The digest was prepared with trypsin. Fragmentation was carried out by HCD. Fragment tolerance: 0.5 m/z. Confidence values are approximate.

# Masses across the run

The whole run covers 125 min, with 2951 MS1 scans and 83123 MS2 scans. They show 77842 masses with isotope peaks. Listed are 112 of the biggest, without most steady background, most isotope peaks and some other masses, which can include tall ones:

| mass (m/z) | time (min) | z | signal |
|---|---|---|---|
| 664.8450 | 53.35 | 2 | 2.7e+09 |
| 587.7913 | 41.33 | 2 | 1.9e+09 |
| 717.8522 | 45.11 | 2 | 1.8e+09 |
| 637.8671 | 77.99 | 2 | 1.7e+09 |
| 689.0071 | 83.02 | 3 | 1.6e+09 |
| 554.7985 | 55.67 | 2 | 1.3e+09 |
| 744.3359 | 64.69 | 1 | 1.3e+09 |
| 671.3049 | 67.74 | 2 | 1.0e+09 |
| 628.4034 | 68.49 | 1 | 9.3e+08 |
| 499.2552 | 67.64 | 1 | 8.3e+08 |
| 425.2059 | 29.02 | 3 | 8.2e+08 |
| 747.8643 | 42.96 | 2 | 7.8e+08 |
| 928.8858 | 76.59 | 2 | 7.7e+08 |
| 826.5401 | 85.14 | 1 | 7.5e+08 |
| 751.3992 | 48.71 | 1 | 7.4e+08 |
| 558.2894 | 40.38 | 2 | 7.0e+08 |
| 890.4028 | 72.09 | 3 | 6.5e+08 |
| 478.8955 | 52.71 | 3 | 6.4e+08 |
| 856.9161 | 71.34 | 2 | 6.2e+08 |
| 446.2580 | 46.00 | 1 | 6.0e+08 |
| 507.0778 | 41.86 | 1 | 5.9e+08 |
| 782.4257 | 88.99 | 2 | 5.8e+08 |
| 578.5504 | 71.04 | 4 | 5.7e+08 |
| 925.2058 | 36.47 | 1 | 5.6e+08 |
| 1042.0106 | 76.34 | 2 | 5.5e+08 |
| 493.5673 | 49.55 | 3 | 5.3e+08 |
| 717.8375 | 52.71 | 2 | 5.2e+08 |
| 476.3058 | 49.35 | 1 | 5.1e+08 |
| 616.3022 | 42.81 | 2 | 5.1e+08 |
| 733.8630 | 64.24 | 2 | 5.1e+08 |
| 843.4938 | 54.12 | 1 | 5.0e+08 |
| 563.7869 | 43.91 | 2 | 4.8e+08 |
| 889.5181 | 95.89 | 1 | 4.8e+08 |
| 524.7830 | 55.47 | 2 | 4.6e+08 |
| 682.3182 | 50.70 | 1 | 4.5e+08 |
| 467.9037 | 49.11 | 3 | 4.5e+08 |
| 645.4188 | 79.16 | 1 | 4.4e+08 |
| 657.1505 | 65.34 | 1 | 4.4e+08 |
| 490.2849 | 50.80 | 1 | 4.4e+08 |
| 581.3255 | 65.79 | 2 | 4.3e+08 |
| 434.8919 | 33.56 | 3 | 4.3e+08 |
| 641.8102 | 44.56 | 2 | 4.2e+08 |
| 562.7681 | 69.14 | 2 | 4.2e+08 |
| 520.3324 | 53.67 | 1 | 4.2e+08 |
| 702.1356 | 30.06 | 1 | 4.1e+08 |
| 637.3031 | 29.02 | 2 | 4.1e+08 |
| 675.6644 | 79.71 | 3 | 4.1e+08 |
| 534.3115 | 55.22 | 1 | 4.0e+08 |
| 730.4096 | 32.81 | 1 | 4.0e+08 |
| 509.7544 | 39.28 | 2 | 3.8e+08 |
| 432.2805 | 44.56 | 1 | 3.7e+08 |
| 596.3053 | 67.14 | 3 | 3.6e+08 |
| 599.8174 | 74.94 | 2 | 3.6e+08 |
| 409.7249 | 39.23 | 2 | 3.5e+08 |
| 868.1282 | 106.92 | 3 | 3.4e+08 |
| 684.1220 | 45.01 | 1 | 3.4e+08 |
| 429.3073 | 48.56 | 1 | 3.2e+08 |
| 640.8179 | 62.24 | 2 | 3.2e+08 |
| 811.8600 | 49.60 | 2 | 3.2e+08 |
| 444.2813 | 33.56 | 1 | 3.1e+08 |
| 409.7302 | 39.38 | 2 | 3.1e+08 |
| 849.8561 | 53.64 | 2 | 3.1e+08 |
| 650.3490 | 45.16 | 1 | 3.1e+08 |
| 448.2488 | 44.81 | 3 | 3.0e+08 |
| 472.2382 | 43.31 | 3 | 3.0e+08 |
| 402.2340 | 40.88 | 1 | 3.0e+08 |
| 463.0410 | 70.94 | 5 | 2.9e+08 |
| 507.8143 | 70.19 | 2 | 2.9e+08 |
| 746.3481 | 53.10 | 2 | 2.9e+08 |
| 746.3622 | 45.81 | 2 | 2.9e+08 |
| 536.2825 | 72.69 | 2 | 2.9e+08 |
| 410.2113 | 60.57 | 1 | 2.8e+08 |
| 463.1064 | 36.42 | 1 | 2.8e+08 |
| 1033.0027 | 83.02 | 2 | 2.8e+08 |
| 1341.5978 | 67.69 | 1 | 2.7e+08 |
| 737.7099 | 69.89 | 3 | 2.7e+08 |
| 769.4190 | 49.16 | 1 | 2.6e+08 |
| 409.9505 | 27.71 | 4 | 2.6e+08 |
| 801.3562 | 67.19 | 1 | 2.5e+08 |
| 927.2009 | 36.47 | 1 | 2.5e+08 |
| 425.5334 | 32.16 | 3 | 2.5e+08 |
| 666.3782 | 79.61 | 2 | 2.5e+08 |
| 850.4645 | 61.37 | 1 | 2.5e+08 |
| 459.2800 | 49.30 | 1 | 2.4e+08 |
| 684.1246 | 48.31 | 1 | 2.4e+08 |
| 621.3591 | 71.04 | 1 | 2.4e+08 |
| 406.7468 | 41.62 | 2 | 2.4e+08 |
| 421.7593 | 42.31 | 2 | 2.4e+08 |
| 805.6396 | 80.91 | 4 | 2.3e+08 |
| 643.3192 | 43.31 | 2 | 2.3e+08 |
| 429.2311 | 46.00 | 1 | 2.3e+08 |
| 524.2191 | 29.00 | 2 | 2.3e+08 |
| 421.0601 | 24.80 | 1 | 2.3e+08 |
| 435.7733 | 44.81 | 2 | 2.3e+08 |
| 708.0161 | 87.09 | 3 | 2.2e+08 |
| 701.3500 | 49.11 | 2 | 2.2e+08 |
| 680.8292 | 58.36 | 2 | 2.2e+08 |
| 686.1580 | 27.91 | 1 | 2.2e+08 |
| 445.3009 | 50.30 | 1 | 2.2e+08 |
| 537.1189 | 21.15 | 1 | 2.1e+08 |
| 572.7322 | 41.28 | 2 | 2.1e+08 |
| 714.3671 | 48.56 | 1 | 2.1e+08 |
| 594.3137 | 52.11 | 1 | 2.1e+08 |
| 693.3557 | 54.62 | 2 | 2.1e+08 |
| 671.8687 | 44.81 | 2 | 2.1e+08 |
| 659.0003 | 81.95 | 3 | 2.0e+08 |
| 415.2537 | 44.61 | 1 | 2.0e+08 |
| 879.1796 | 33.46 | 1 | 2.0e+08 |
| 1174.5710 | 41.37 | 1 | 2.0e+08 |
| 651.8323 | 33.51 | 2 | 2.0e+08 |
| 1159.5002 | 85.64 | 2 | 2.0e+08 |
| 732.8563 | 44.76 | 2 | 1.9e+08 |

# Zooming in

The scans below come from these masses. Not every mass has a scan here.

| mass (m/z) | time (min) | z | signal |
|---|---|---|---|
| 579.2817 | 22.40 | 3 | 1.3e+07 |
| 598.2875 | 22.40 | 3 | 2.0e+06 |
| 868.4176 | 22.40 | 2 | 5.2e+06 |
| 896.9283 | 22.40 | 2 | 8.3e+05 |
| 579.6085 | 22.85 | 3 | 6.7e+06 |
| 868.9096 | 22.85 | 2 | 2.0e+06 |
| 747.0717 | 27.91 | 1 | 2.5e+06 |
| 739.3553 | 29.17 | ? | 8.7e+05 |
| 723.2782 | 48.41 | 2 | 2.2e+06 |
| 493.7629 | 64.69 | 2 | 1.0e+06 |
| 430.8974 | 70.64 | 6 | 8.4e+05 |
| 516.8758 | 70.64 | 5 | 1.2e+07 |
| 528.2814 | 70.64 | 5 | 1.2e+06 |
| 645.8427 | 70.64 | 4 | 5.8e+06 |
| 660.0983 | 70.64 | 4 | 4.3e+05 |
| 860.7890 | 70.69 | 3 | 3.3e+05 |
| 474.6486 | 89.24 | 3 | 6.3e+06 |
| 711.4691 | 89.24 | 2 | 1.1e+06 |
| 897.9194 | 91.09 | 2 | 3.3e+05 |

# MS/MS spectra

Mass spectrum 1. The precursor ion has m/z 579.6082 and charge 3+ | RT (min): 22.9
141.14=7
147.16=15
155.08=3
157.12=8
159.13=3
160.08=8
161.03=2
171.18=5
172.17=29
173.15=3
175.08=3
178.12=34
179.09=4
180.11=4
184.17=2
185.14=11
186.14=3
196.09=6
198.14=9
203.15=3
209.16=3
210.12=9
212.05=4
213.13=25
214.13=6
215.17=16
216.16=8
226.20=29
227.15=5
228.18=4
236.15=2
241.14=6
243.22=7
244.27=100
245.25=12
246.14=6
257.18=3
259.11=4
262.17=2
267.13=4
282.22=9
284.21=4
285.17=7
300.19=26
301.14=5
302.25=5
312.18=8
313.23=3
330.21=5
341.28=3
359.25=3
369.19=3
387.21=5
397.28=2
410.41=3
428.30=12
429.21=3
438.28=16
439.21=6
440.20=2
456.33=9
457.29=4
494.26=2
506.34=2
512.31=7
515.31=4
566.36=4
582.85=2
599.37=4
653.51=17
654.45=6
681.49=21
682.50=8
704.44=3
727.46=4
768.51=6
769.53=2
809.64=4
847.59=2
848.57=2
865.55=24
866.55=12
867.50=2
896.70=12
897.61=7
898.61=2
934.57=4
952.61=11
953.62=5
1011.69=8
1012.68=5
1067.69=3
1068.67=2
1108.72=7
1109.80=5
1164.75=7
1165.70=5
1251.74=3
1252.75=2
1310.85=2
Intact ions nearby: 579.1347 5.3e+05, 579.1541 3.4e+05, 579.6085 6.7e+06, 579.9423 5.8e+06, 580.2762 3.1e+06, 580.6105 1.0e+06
Peptide call: GGGASPDSPN[+0.9840]SKPQPDPK (high)
Peak assignments: 147.16 is y1 | 172.17 is b3 | 215.17 is a4 | 226.20 is y2-H2O | 243.22 is b4 | 244.27 is y2 | 312.18 is b5-H2O | 330.21 is b5 | 359.25 is y3 | 438.28 is y4-H2O | 439.21 is y4-H2O 13C | 456.33 is y4 | 457.29 is y4 13C | 506.34 is y9 2+ | 566.36 is y5-H2O | 681.49 is y6 | 682.50 is y6 13C | 704.44 is y13 2+ | 809.64 is y7 | 896.70 is y8 | 897.61 is y8 13C | 1011.69 is y9 | 1012.68 is y9 13C | 1108.72 is y10 | 1109.80 is y10 13C | 1310.85 is y12

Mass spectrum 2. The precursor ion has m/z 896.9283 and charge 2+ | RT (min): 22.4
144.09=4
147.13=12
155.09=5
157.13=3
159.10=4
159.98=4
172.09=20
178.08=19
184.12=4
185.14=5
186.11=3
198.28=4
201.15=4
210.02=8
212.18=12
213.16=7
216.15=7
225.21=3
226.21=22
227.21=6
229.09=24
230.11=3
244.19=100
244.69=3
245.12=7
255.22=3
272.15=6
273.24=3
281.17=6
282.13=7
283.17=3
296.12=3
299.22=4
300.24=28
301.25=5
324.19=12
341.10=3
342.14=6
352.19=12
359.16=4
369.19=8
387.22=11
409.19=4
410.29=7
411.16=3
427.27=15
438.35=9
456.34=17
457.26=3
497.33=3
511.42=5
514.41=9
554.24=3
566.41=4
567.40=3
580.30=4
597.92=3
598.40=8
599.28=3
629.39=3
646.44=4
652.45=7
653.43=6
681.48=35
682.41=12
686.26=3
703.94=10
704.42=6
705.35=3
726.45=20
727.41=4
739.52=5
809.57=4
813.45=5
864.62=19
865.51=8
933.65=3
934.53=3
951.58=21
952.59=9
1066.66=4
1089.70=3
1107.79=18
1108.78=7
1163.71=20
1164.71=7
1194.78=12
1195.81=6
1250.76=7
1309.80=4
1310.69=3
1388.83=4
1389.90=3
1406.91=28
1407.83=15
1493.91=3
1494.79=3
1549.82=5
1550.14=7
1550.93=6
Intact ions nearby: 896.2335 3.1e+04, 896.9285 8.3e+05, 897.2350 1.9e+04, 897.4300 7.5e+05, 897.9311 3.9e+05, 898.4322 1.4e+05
Compared with scan 1, the neutral mass is about 56.04 Da heavier. Shared peaks include scan 1's y1, y2, y4, y6 and y7.
Peptide call: [+57.0215]-GGGASPDSPNSKPQPDPK (moderate)
Peak assignments: 144.09 is a2 | 147.13 is y1 | 172.09 is b2 | 201.15 is a3 | 212.18 is b3-NH3 | 226.21 is y2-H2O | 229.09 is b3 | 244.19 is y2 | 272.15 is a4 | 282.13 is b4-H2O | 300.24 is b4 | 369.19 is b5-H2O | 387.22 is b5 | 438.35 is y4-H2O | 456.34 is y4 | 457.26 is y4 13C | 566.41 is y5-H2O | 681.48 is y6 | 682.41 is y6 13C | 686.26 is b8 | 703.94 is y13 2+ | 809.57 is y7 | 1089.70 is y10-H2O | 1107.79 is y10 | 1108.78 is y10 13C | 1194.78 is y11 | 1195.81 is y11 13C | 1388.83 is y13-H2O | 1406.91 is y13 | 1407.83 is y13 13C | 1493.91 is y14 | 1494.79 is y14 13C | 1549.82 is b16

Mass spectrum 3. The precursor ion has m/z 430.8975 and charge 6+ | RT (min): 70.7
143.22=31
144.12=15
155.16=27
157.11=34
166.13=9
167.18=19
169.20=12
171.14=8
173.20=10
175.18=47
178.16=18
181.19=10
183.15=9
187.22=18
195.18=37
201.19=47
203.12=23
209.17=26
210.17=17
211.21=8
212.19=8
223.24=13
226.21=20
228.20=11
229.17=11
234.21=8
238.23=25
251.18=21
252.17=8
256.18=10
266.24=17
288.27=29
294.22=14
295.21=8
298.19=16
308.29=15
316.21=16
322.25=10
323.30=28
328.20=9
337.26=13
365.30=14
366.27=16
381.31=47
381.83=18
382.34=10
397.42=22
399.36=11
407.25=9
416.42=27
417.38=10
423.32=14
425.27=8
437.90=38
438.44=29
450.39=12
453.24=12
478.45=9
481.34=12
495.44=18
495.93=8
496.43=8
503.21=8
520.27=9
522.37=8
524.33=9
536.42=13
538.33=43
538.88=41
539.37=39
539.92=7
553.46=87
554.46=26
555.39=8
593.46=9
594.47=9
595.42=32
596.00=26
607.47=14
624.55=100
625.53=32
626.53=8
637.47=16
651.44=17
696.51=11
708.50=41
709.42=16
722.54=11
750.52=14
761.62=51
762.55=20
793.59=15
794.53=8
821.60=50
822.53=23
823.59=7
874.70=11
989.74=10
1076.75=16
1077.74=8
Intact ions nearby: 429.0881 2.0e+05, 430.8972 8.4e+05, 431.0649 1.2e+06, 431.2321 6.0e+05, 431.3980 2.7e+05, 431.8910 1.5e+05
Peptide call: AVGHLDDLPGTLSDLSDLHAHKLR (very high)
Peak assignments: 143.22 is a2 | 171.14 is b2 | 175.18 is y1 | 228.20 is b3 | 288.27 is y2 | 365.30 is b4 | 381.31 is y6 2+ | 399.36 is y3-NH3 | 416.42 is y3 | 417.38 is y3 13C | 437.90 is y7 2+ | 450.39 is a5 | 478.45 is b5 | 536.42 is y4-NH3 or y14 3+ | 538.88 is b11 2+ or y9 2+ | 553.46 is y4 | 554.46 is y4 13C | 593.46 is b6 | 595.42 is b12 2+ | 607.47 is y5-NH3 | 624.55 is y5 | 625.53 is y5 13C | 696.51 is y12 2+ or b14 2+ | 708.50 is b7 | 709.42 is b7 13C | 761.62 is y6 | 762.55 is y6 13C | 793.59 is a8 | 821.60 is b8 | 822.53 is b8 13C | 874.70 is y7 | 989.74 is y8 | 1076.75 is y9 | 1077.74 is y9 13C

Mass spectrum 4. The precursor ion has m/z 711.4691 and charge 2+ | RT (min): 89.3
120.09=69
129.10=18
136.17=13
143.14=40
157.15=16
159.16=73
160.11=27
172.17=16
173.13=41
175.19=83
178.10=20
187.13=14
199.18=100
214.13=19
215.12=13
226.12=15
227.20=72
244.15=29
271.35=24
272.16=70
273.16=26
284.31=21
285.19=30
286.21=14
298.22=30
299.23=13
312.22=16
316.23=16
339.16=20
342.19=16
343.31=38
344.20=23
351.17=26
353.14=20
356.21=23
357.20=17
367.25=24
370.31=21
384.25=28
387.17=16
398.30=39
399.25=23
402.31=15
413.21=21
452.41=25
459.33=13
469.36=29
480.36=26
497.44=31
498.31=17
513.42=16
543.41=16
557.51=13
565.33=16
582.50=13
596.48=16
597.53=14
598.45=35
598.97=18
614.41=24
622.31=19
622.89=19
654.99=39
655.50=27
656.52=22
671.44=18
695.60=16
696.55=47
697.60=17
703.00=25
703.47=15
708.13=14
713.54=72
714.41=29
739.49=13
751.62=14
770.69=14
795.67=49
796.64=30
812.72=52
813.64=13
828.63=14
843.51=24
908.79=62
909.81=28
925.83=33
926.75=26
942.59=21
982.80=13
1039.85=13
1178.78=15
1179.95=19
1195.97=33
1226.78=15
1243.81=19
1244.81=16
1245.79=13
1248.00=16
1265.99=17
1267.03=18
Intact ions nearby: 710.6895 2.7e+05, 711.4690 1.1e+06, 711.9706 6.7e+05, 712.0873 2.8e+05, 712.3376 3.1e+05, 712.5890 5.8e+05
Peptide call: LLGNVLVVVLARR (very high)
Peak assignments: 157.15 is y1-H2O | 175.19 is y1 | 199.18 is a2 | 227.20 is b2 | 284.31 is b3 | 370.31 is a4 | 384.25 is y3-H2O | 398.30 is b4 | 402.31 is y3 | 469.36 is a5 | 480.36 is b5-NH3 | 497.44 is b5 | 596.48 is y5-H2O | 598.45 is y11 2+ | 614.41 is y5 | 654.99 is y12 2+ | 713.54 is y6 | 714.41 is y6 13C | 812.72 is y7 | 813.64 is y7 13C | 925.83 is y8 | 1195.97 is y11 | 1248.00 is b12

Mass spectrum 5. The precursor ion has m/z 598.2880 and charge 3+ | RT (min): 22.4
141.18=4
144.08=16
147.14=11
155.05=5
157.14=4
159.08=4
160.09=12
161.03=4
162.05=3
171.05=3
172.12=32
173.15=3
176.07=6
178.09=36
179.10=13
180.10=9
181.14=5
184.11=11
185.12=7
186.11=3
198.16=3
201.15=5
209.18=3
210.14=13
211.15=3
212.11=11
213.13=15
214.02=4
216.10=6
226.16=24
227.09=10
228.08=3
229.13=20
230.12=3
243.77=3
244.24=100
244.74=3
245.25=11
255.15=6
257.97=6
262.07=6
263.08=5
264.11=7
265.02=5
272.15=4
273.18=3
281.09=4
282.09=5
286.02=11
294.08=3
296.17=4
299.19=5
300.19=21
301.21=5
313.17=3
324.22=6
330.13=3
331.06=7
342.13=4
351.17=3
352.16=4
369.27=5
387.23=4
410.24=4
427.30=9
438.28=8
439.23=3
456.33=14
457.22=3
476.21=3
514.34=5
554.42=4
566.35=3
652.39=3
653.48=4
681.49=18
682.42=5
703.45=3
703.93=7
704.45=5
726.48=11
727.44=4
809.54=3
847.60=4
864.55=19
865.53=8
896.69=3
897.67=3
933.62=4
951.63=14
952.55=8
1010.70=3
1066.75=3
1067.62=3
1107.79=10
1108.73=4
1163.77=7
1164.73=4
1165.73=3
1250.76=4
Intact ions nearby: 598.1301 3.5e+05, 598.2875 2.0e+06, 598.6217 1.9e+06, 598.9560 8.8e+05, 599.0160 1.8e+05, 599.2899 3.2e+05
Relative to scan 1, the neutral mass is about 56.04 Da heavier. The peaks in common include scan 1's y1, y2, y4, y6 and y7.
Peptide call: [+57.0215]-GGGASPDSPNSKPQPDPK (moderate)
Peak assignments: 144.08 is a2 | 147.14 is y1 | 172.12 is b2 | 201.15 is a3 | 212.11 is b3-NH3 | 226.16 is y2-H2O | 229.13 is b3 | 244.24 is y2 | 300.19 is b4 | 387.23 is b5 | 438.28 is y4-H2O | 456.33 is y4 | 457.22 is y4 13C | 566.35 is y5-H2O | 681.49 is y6 | 682.42 is y6 13C | 703.93 is y13 2+ | 809.54 is y7 | 1010.70 is y9

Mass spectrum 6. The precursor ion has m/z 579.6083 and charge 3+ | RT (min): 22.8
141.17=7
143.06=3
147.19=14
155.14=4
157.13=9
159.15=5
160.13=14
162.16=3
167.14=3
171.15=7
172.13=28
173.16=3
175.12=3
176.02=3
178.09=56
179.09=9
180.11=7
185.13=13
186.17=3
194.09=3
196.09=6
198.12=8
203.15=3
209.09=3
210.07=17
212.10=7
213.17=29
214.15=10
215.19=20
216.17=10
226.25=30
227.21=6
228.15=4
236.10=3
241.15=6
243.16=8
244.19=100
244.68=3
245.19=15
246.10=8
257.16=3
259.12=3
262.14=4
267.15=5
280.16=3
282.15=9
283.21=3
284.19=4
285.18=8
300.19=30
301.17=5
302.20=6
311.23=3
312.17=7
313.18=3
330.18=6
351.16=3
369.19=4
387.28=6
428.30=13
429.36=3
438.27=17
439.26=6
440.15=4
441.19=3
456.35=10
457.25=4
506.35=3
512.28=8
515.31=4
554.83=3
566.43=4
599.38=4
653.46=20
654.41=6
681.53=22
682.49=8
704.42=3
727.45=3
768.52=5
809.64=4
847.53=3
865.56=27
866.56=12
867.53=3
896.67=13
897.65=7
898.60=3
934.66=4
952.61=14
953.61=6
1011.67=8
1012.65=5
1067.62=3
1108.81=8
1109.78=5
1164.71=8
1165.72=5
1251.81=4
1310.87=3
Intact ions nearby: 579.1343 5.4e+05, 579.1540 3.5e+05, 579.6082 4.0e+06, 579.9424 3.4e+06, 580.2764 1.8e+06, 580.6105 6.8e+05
The same precursor as scan 1 and at about the same time. Recurring here: scan 1's y2, y4, y6, y7, y8, y9, y9 2+ and y13 2+.
Peptide call: GGGASPDSPN[+0.9840]SKPQPDPK (high)
Peak assignments: 147.19 is y1 | 172.13 is b3 | 215.19 is a4 | 226.25 is y2-H2O | 243.16 is b4 | 244.19 is y2 | 312.17 is b5-H2O | 330.18 is b5 | 438.27 is y4-H2O | 456.35 is y4 | 457.25 is y4 13C | 506.35 is y9 2+ | 681.53 is y6 | 682.49 is y6 13C | 704.42 is y13 2+ | 809.64 is y7 | 896.67 is y8 | 897.65 is y8 13C | 1011.67 is y9 | 1012.65 is y9 13C

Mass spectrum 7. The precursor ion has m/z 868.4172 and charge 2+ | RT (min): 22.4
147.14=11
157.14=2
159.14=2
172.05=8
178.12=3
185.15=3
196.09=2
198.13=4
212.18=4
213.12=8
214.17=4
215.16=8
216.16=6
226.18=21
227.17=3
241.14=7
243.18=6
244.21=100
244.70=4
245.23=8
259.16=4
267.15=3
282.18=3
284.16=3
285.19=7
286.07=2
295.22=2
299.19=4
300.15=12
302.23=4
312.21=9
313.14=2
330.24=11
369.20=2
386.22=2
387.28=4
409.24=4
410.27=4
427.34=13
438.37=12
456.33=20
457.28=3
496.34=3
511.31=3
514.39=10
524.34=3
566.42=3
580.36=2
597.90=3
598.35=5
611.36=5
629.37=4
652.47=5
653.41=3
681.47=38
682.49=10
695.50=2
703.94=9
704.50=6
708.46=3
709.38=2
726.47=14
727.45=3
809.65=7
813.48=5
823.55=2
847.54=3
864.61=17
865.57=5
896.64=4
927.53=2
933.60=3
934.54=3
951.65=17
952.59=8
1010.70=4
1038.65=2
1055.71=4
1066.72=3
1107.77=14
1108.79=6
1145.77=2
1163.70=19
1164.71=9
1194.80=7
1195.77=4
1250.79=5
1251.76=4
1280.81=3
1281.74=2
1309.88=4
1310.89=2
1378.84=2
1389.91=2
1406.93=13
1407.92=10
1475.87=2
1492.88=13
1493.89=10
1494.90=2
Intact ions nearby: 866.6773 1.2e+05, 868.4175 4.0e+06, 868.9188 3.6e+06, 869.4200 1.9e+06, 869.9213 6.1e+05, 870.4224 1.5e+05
Compared with scan 1, the neutral mass is about 0.98 Da lighter. Recurring here: that scan's b4, b5, y1, y2, y4, y6, y7 and y8.
Peptide call: GGGASPDSPNSKPQPDPK (very high)
Peak assignments: 147.14 is y1 | 172.05 is b3 | 215.16 is a4 | 226.18 is y2-H2O or b4-NH3 | 243.18 is b4 | 244.21 is y2 | 302.23 is a5 | 312.21 is b5-H2O | 330.24 is b5 | 409.24 is b6-H2O | 427.34 is b6 | 438.37 is y4-H2O | 456.33 is y4 | 457.28 is y4 13C | 514.39 is a7 | 524.34 is b7-H2O | 566.42 is y5-H2O | 611.36 is b8-H2O | 629.37 is b8 | 681.47 is y6 | 682.49 is y6 13C | 703.94 is y13 2+ | 708.46 is b9-H2O | 726.47 is b9 | 727.45 is b9 13C | 809.65 is y7 | 823.55 is b10-NH3 | 896.64 is y8 | 927.53 is b11 | 1010.70 is y9 | 1038.65 is b12-NH3 | 1055.71 is b12 | 1107.77 is y10 | 1108.79 is y10 13C | 1194.80 is y11 | 1195.77 is y11 13C | 1280.81 is b14 | 1281.74 is b14 13C | 1309.88 is y12 | 1310.89 is y12 13C | 1406.93 is y13 | 1407.92 is y13 13C | 1492.88 is b16

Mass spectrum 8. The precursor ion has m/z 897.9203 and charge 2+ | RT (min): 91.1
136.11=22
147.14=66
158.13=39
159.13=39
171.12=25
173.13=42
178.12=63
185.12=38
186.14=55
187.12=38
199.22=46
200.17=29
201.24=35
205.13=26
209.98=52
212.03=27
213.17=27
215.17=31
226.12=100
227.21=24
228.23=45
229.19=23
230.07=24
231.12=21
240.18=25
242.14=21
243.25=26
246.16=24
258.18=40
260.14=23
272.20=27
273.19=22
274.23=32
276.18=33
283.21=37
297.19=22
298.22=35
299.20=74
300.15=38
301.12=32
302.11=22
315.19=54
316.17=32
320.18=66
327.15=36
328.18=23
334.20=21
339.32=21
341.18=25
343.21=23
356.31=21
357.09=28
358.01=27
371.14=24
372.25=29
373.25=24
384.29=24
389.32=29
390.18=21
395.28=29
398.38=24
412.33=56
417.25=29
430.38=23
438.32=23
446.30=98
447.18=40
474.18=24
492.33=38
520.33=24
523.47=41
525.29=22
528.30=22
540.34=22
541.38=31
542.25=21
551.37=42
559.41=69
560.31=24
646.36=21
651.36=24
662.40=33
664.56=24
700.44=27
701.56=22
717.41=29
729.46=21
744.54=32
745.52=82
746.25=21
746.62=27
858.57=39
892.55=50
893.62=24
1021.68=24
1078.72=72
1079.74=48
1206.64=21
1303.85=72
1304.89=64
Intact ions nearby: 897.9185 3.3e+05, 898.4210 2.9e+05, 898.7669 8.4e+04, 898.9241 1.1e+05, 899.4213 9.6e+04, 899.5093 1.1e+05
Peptide call: DGFGDPQGEFWLGLEK (very high)
Peak assignments: 147.14 is y1 | 159.13 is imm(W) | 173.13 is b2 | 276.18 is y2 | 320.18 is b3 | 372.25 is y3-NH3 | 389.32 is y3 | 446.30 is y4 | 447.18 is y4 13C | 474.18 is b5-H2O | 492.33 is b5 | 559.41 is y5 | 560.31 is y5 13C | 717.41 is b7 | 745.52 is y6 | 892.55 is y7 | 893.62 is y7 13C | 1021.68 is y8 | 1078.72 is y9 | 1079.74 is y9 13C | 1206.64 is y10 | 1303.85 is y11 | 1304.89 is y11 13C

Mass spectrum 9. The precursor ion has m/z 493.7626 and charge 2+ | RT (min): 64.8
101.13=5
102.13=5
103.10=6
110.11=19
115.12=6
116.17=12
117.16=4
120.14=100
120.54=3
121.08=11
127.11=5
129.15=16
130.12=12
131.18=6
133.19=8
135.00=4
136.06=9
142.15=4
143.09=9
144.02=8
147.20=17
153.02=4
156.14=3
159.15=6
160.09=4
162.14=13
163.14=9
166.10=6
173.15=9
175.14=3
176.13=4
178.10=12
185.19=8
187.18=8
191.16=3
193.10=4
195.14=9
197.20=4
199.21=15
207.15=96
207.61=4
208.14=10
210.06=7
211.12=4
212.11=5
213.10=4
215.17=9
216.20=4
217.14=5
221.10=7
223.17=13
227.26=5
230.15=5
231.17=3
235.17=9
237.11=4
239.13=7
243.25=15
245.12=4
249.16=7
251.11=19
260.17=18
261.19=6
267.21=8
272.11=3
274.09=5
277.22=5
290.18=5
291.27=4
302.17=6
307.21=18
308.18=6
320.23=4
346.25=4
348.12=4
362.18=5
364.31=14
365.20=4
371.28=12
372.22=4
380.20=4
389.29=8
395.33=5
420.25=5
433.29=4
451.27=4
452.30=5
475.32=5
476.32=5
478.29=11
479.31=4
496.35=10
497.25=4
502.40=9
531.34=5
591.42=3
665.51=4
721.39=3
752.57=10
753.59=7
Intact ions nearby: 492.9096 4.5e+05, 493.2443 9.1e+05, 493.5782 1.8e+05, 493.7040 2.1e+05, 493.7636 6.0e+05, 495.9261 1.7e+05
Peptide call: SFSYLELK (very high)
Peak assignments: 120.14 is imm(F) | 129.15 is y1-H2O | 136.06 is imm(Y) | 147.20 is y1 | 207.15 is a2 | 217.14 is b2-H2O | 235.17 is b2 | 260.17 is y2 | 371.28 is y3-H2O | 389.29 is y3 | 502.40 is y4 | 665.51 is y5 | 752.57 is y6

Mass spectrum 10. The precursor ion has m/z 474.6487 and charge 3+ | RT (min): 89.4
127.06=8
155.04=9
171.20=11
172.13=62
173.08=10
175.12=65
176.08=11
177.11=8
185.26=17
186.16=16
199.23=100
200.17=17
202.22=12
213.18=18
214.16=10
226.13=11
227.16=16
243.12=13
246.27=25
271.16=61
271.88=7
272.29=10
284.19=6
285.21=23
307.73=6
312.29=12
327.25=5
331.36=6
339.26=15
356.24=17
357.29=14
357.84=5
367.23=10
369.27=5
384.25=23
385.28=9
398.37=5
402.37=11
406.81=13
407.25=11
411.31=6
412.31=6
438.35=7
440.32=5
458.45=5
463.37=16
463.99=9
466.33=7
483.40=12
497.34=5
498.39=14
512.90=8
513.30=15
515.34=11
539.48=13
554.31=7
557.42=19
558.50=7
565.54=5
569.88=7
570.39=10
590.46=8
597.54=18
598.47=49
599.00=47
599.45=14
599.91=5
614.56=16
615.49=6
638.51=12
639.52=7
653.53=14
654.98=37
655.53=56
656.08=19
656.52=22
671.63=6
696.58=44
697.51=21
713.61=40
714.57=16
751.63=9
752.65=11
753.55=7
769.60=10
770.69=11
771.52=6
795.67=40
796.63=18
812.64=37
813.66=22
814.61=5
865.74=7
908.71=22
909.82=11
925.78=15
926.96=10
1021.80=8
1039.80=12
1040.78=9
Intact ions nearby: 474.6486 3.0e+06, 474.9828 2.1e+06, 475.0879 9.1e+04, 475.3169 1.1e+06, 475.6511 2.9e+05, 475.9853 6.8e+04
The same neutral mass as scan 4, in a different charge state and at about the same time. Recurring here: that scan's y1, y3, y5, y6, y7, y8, y11 2+ and y12 2+.
Peptide call: LLGNVLVVVLARR (very high)
Peak assignments: 175.12 is y1 | 199.23 is a2 | 227.16 is b2 | 284.19 is b3 | 331.36 is y2 | 398.37 is b4 | 402.37 is y3 | 406.81 is y7 2+ | 463.37 is y8 2+ | 497.34 is b5 | 498.39 is y4-NH3 | 513.30 is y9 2+ | 515.34 is y4 | 569.88 is y10 2+ | 598.47 is y11 2+ | 614.56 is y5 | 615.49 is y5 13C | 654.98 is y12 2+ | 713.61 is y6 | 714.57 is y6 13C | 812.64 is y7 | 813.66 is y7 13C | 925.78 is y8 | 926.96 is y8 13C

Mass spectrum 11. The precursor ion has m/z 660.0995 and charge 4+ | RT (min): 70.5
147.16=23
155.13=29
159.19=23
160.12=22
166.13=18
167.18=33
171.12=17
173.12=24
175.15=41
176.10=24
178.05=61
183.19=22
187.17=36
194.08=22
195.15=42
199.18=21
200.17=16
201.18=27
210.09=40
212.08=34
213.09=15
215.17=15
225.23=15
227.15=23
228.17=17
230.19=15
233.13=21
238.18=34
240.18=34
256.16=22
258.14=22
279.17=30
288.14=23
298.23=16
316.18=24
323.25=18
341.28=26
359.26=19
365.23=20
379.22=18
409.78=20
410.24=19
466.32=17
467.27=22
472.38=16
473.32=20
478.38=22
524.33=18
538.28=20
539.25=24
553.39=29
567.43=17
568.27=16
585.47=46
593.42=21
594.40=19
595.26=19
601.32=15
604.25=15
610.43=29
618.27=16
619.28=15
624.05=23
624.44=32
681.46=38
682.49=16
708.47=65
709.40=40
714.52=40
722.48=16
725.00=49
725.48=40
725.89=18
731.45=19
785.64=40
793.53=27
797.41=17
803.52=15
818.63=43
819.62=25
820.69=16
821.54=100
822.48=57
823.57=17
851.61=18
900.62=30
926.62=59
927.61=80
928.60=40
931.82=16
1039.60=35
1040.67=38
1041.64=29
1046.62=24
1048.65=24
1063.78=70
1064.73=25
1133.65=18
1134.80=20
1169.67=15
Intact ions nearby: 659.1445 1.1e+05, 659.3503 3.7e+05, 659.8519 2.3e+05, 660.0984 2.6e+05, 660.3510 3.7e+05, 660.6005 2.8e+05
Against scan 3, the neutral mass is about 57.03 Da heavier. Recurring here: scan 3's b5, b6, b7, b8, y1, y2, y4 and y5. Moved by the same mass: scan 3's y6 to 818.63, y7 to 931.82, y8 to 1046.62, y9 to 1133.65.
Peptide call: AVGHLDDLPGTLSDLSDLH[+57.0215]AHKLR (low); else AVGHLDDLPGTLSDLSDLHAH[+57.0215]KLR (very low); else AVGHLDDLPGTLSDLSDLHAHK[+57.0215]LR (very low)
Peak assignments (top candidate): 171.12 is b2 | 175.15 is y1 | 183.19 is b4 2+ | 288.14 is y2 | 365.23 is b4 | 478.38 is b5 | 553.39 is y4 | 593.42 is b6 | 624.44 is y5 | 681.46 is y11 2+ | 708.47 is b7 | 725.00 is y12 2+ | 803.52 is b8-H2O | 818.63 is y6 | 819.62 is y6 13C | 821.54 is b8 | 822.48 is b8 13C | 931.82 is y7 | 1046.62 is y8 | 1133.65 is y9

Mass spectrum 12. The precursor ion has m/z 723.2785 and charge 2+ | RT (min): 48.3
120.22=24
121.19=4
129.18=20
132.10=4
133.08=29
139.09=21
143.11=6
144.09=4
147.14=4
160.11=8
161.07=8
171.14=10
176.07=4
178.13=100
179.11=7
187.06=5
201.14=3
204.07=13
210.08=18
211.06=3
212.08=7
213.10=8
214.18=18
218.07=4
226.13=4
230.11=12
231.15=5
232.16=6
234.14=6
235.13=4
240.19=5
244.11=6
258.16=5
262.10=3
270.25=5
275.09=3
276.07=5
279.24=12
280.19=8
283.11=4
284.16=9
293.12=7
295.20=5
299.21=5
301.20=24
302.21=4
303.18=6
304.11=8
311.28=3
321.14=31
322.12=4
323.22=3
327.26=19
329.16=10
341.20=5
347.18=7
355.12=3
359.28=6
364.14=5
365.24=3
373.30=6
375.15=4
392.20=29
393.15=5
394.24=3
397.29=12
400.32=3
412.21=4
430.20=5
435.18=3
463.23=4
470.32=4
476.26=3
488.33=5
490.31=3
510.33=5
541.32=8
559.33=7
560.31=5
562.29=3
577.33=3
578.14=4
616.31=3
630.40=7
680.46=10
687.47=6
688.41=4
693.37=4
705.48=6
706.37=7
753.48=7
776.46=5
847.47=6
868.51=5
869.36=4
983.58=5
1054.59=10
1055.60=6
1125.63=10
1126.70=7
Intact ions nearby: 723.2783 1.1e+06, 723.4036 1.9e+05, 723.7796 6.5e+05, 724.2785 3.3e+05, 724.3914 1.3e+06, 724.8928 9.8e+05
Peptide call: C[+57.0215]C[+57.0215]AADDKEGC[+57.0215]FL (very high)
Peak assignments: 120.22 is imm(F) | 132.10 is y1 | 133.08 is a1 | 279.24 is y2 | 293.12 is a2 | 303.18 is b2-H2O | 321.14 is b2 | 364.14 is a3 | 392.20 is b3 | 393.15 is b3 13C | 435.18 is a4 | 463.23 is b4 | 693.37 is b6 | 753.48 is y6 | 868.51 is y7 | 983.58 is y8 | 1054.59 is y9 | 1055.60 is y9 13C | 1125.63 is y10 | 1126.70 is y10 13C

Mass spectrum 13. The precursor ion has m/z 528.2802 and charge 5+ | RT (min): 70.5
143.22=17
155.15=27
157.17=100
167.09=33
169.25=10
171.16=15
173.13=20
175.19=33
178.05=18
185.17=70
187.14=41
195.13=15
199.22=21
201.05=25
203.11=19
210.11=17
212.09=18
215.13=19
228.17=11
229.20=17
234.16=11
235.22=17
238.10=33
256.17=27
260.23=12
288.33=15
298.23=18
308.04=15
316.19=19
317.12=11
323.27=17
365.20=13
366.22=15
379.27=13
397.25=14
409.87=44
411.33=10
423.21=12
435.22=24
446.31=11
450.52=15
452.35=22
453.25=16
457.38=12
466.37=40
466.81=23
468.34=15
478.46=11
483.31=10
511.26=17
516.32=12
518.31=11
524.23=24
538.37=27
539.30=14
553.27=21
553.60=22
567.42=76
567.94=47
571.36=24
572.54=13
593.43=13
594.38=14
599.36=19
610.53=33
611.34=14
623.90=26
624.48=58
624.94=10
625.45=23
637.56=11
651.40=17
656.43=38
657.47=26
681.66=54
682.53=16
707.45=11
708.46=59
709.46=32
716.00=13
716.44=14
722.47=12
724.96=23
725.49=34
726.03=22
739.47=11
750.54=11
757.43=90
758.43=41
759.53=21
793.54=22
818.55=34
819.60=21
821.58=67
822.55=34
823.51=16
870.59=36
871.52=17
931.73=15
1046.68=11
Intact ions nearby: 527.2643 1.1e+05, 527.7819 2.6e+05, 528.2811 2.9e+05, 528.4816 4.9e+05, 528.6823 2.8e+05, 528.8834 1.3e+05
Peptide call: no peptide assigned

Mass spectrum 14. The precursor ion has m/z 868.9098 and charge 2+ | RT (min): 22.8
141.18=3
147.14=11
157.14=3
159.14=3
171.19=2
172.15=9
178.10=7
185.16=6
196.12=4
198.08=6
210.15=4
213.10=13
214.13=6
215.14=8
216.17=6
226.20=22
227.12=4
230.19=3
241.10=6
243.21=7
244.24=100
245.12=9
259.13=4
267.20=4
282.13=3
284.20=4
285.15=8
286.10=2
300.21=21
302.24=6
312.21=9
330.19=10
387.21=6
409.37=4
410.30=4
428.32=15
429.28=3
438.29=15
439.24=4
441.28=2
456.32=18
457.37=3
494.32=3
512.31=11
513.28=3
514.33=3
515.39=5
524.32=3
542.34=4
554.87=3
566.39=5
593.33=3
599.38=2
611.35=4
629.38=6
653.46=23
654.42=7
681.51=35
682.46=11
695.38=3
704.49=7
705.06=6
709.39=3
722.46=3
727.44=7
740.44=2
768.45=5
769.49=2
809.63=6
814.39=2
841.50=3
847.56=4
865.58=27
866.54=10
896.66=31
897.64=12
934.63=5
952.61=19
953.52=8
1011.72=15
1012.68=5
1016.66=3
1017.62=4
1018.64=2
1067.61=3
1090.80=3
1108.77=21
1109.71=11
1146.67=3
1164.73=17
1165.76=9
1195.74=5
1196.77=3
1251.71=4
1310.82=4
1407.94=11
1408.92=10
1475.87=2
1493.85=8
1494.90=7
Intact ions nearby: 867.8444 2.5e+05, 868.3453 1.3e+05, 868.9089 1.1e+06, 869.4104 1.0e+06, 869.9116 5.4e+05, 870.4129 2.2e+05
The same neutral mass as scan 6, at another charge and at about the same time. Shared peaks include that scan's b5, y1, y2, y4, y6, y7, y8 and y9.
Peptide call: GGGASPDSPN[+0.9840]SKPQPDPK (high)
Peak assignments: 147.14 is y1 | 172.15 is b3 | 215.14 is a4 | 226.20 is y2-H2O or b4-NH3 | 243.21 is b4 | 244.24 is y2 | 302.24 is a5 | 312.21 is b5-H2O | 330.19 is b5 | 409.37 is b6-H2O | 438.29 is y4-H2O | 439.24 is y4-H2O 13C | 456.32 is y4 | 457.37 is y4 13C | 524.32 is b7-H2O | 542.34 is b7 | 566.39 is y5-H2O | 611.35 is b8-H2O | 629.38 is b8 | 681.51 is y6 | 682.46 is y6 13C | 809.63 is y7 | 841.50 is b10 | 896.66 is y8 | 897.64 is y8 13C | 1011.72 is y9 | 1012.68 is y9 13C | 1090.80 is y10-H2O | 1108.77 is y10 | 1109.71 is y10 13C | 1195.74 is y11 | 1196.77 is y11 13C | 1310.82 is y12 | 1407.94 is y13 | 1408.92 is y13 13C | 1475.87 is b16-H2O | 1493.85 is b16

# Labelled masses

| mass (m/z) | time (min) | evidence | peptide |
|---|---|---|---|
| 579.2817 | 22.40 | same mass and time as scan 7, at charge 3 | GGGASPDSPNSKPQPDPK |
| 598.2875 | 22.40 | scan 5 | [+57.0215]-GGGASPDSPNSKPQPDPK (uncertain) |
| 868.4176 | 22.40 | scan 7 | GGGASPDSPNSKPQPDPK |
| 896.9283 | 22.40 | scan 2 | [+57.0215]-GGGASPDSPNSKPQPDPK (uncertain) |
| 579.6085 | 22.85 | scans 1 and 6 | GGGASPDSPN[+0.9840]SKPQPDPK |
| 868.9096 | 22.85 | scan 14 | GGGASPDSPN[+0.9840]SKPQPDPK |
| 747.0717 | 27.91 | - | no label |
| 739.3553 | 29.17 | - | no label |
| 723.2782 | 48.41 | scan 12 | C[+57.0215]C[+57.0215]AADDKEGC[+57.0215]FL |
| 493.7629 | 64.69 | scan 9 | SFSYLELK |
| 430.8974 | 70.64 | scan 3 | AVGHLDDLPGTLSDLSDLHAHKLR |
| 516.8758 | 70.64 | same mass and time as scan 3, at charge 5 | AVGHLDDLPGTLSDLSDLHAHKLR |
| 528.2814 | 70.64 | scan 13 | no label |
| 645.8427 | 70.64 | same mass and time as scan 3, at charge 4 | AVGHLDDLPGTLSDLSDLHAHKLR |
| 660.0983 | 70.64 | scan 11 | AVGHLDDLPGTLSDLSDLH[+57.0215]AHKLR (uncertain) |
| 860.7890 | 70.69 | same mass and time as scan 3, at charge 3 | AVGHLDDLPGTLSDLSDLHAHKLR |
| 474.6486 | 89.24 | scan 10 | LLGNVLVVVLARR |
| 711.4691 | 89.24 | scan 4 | LLGNVLVVVLARR |
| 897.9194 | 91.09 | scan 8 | DGFGDPQGEFWLGLEK |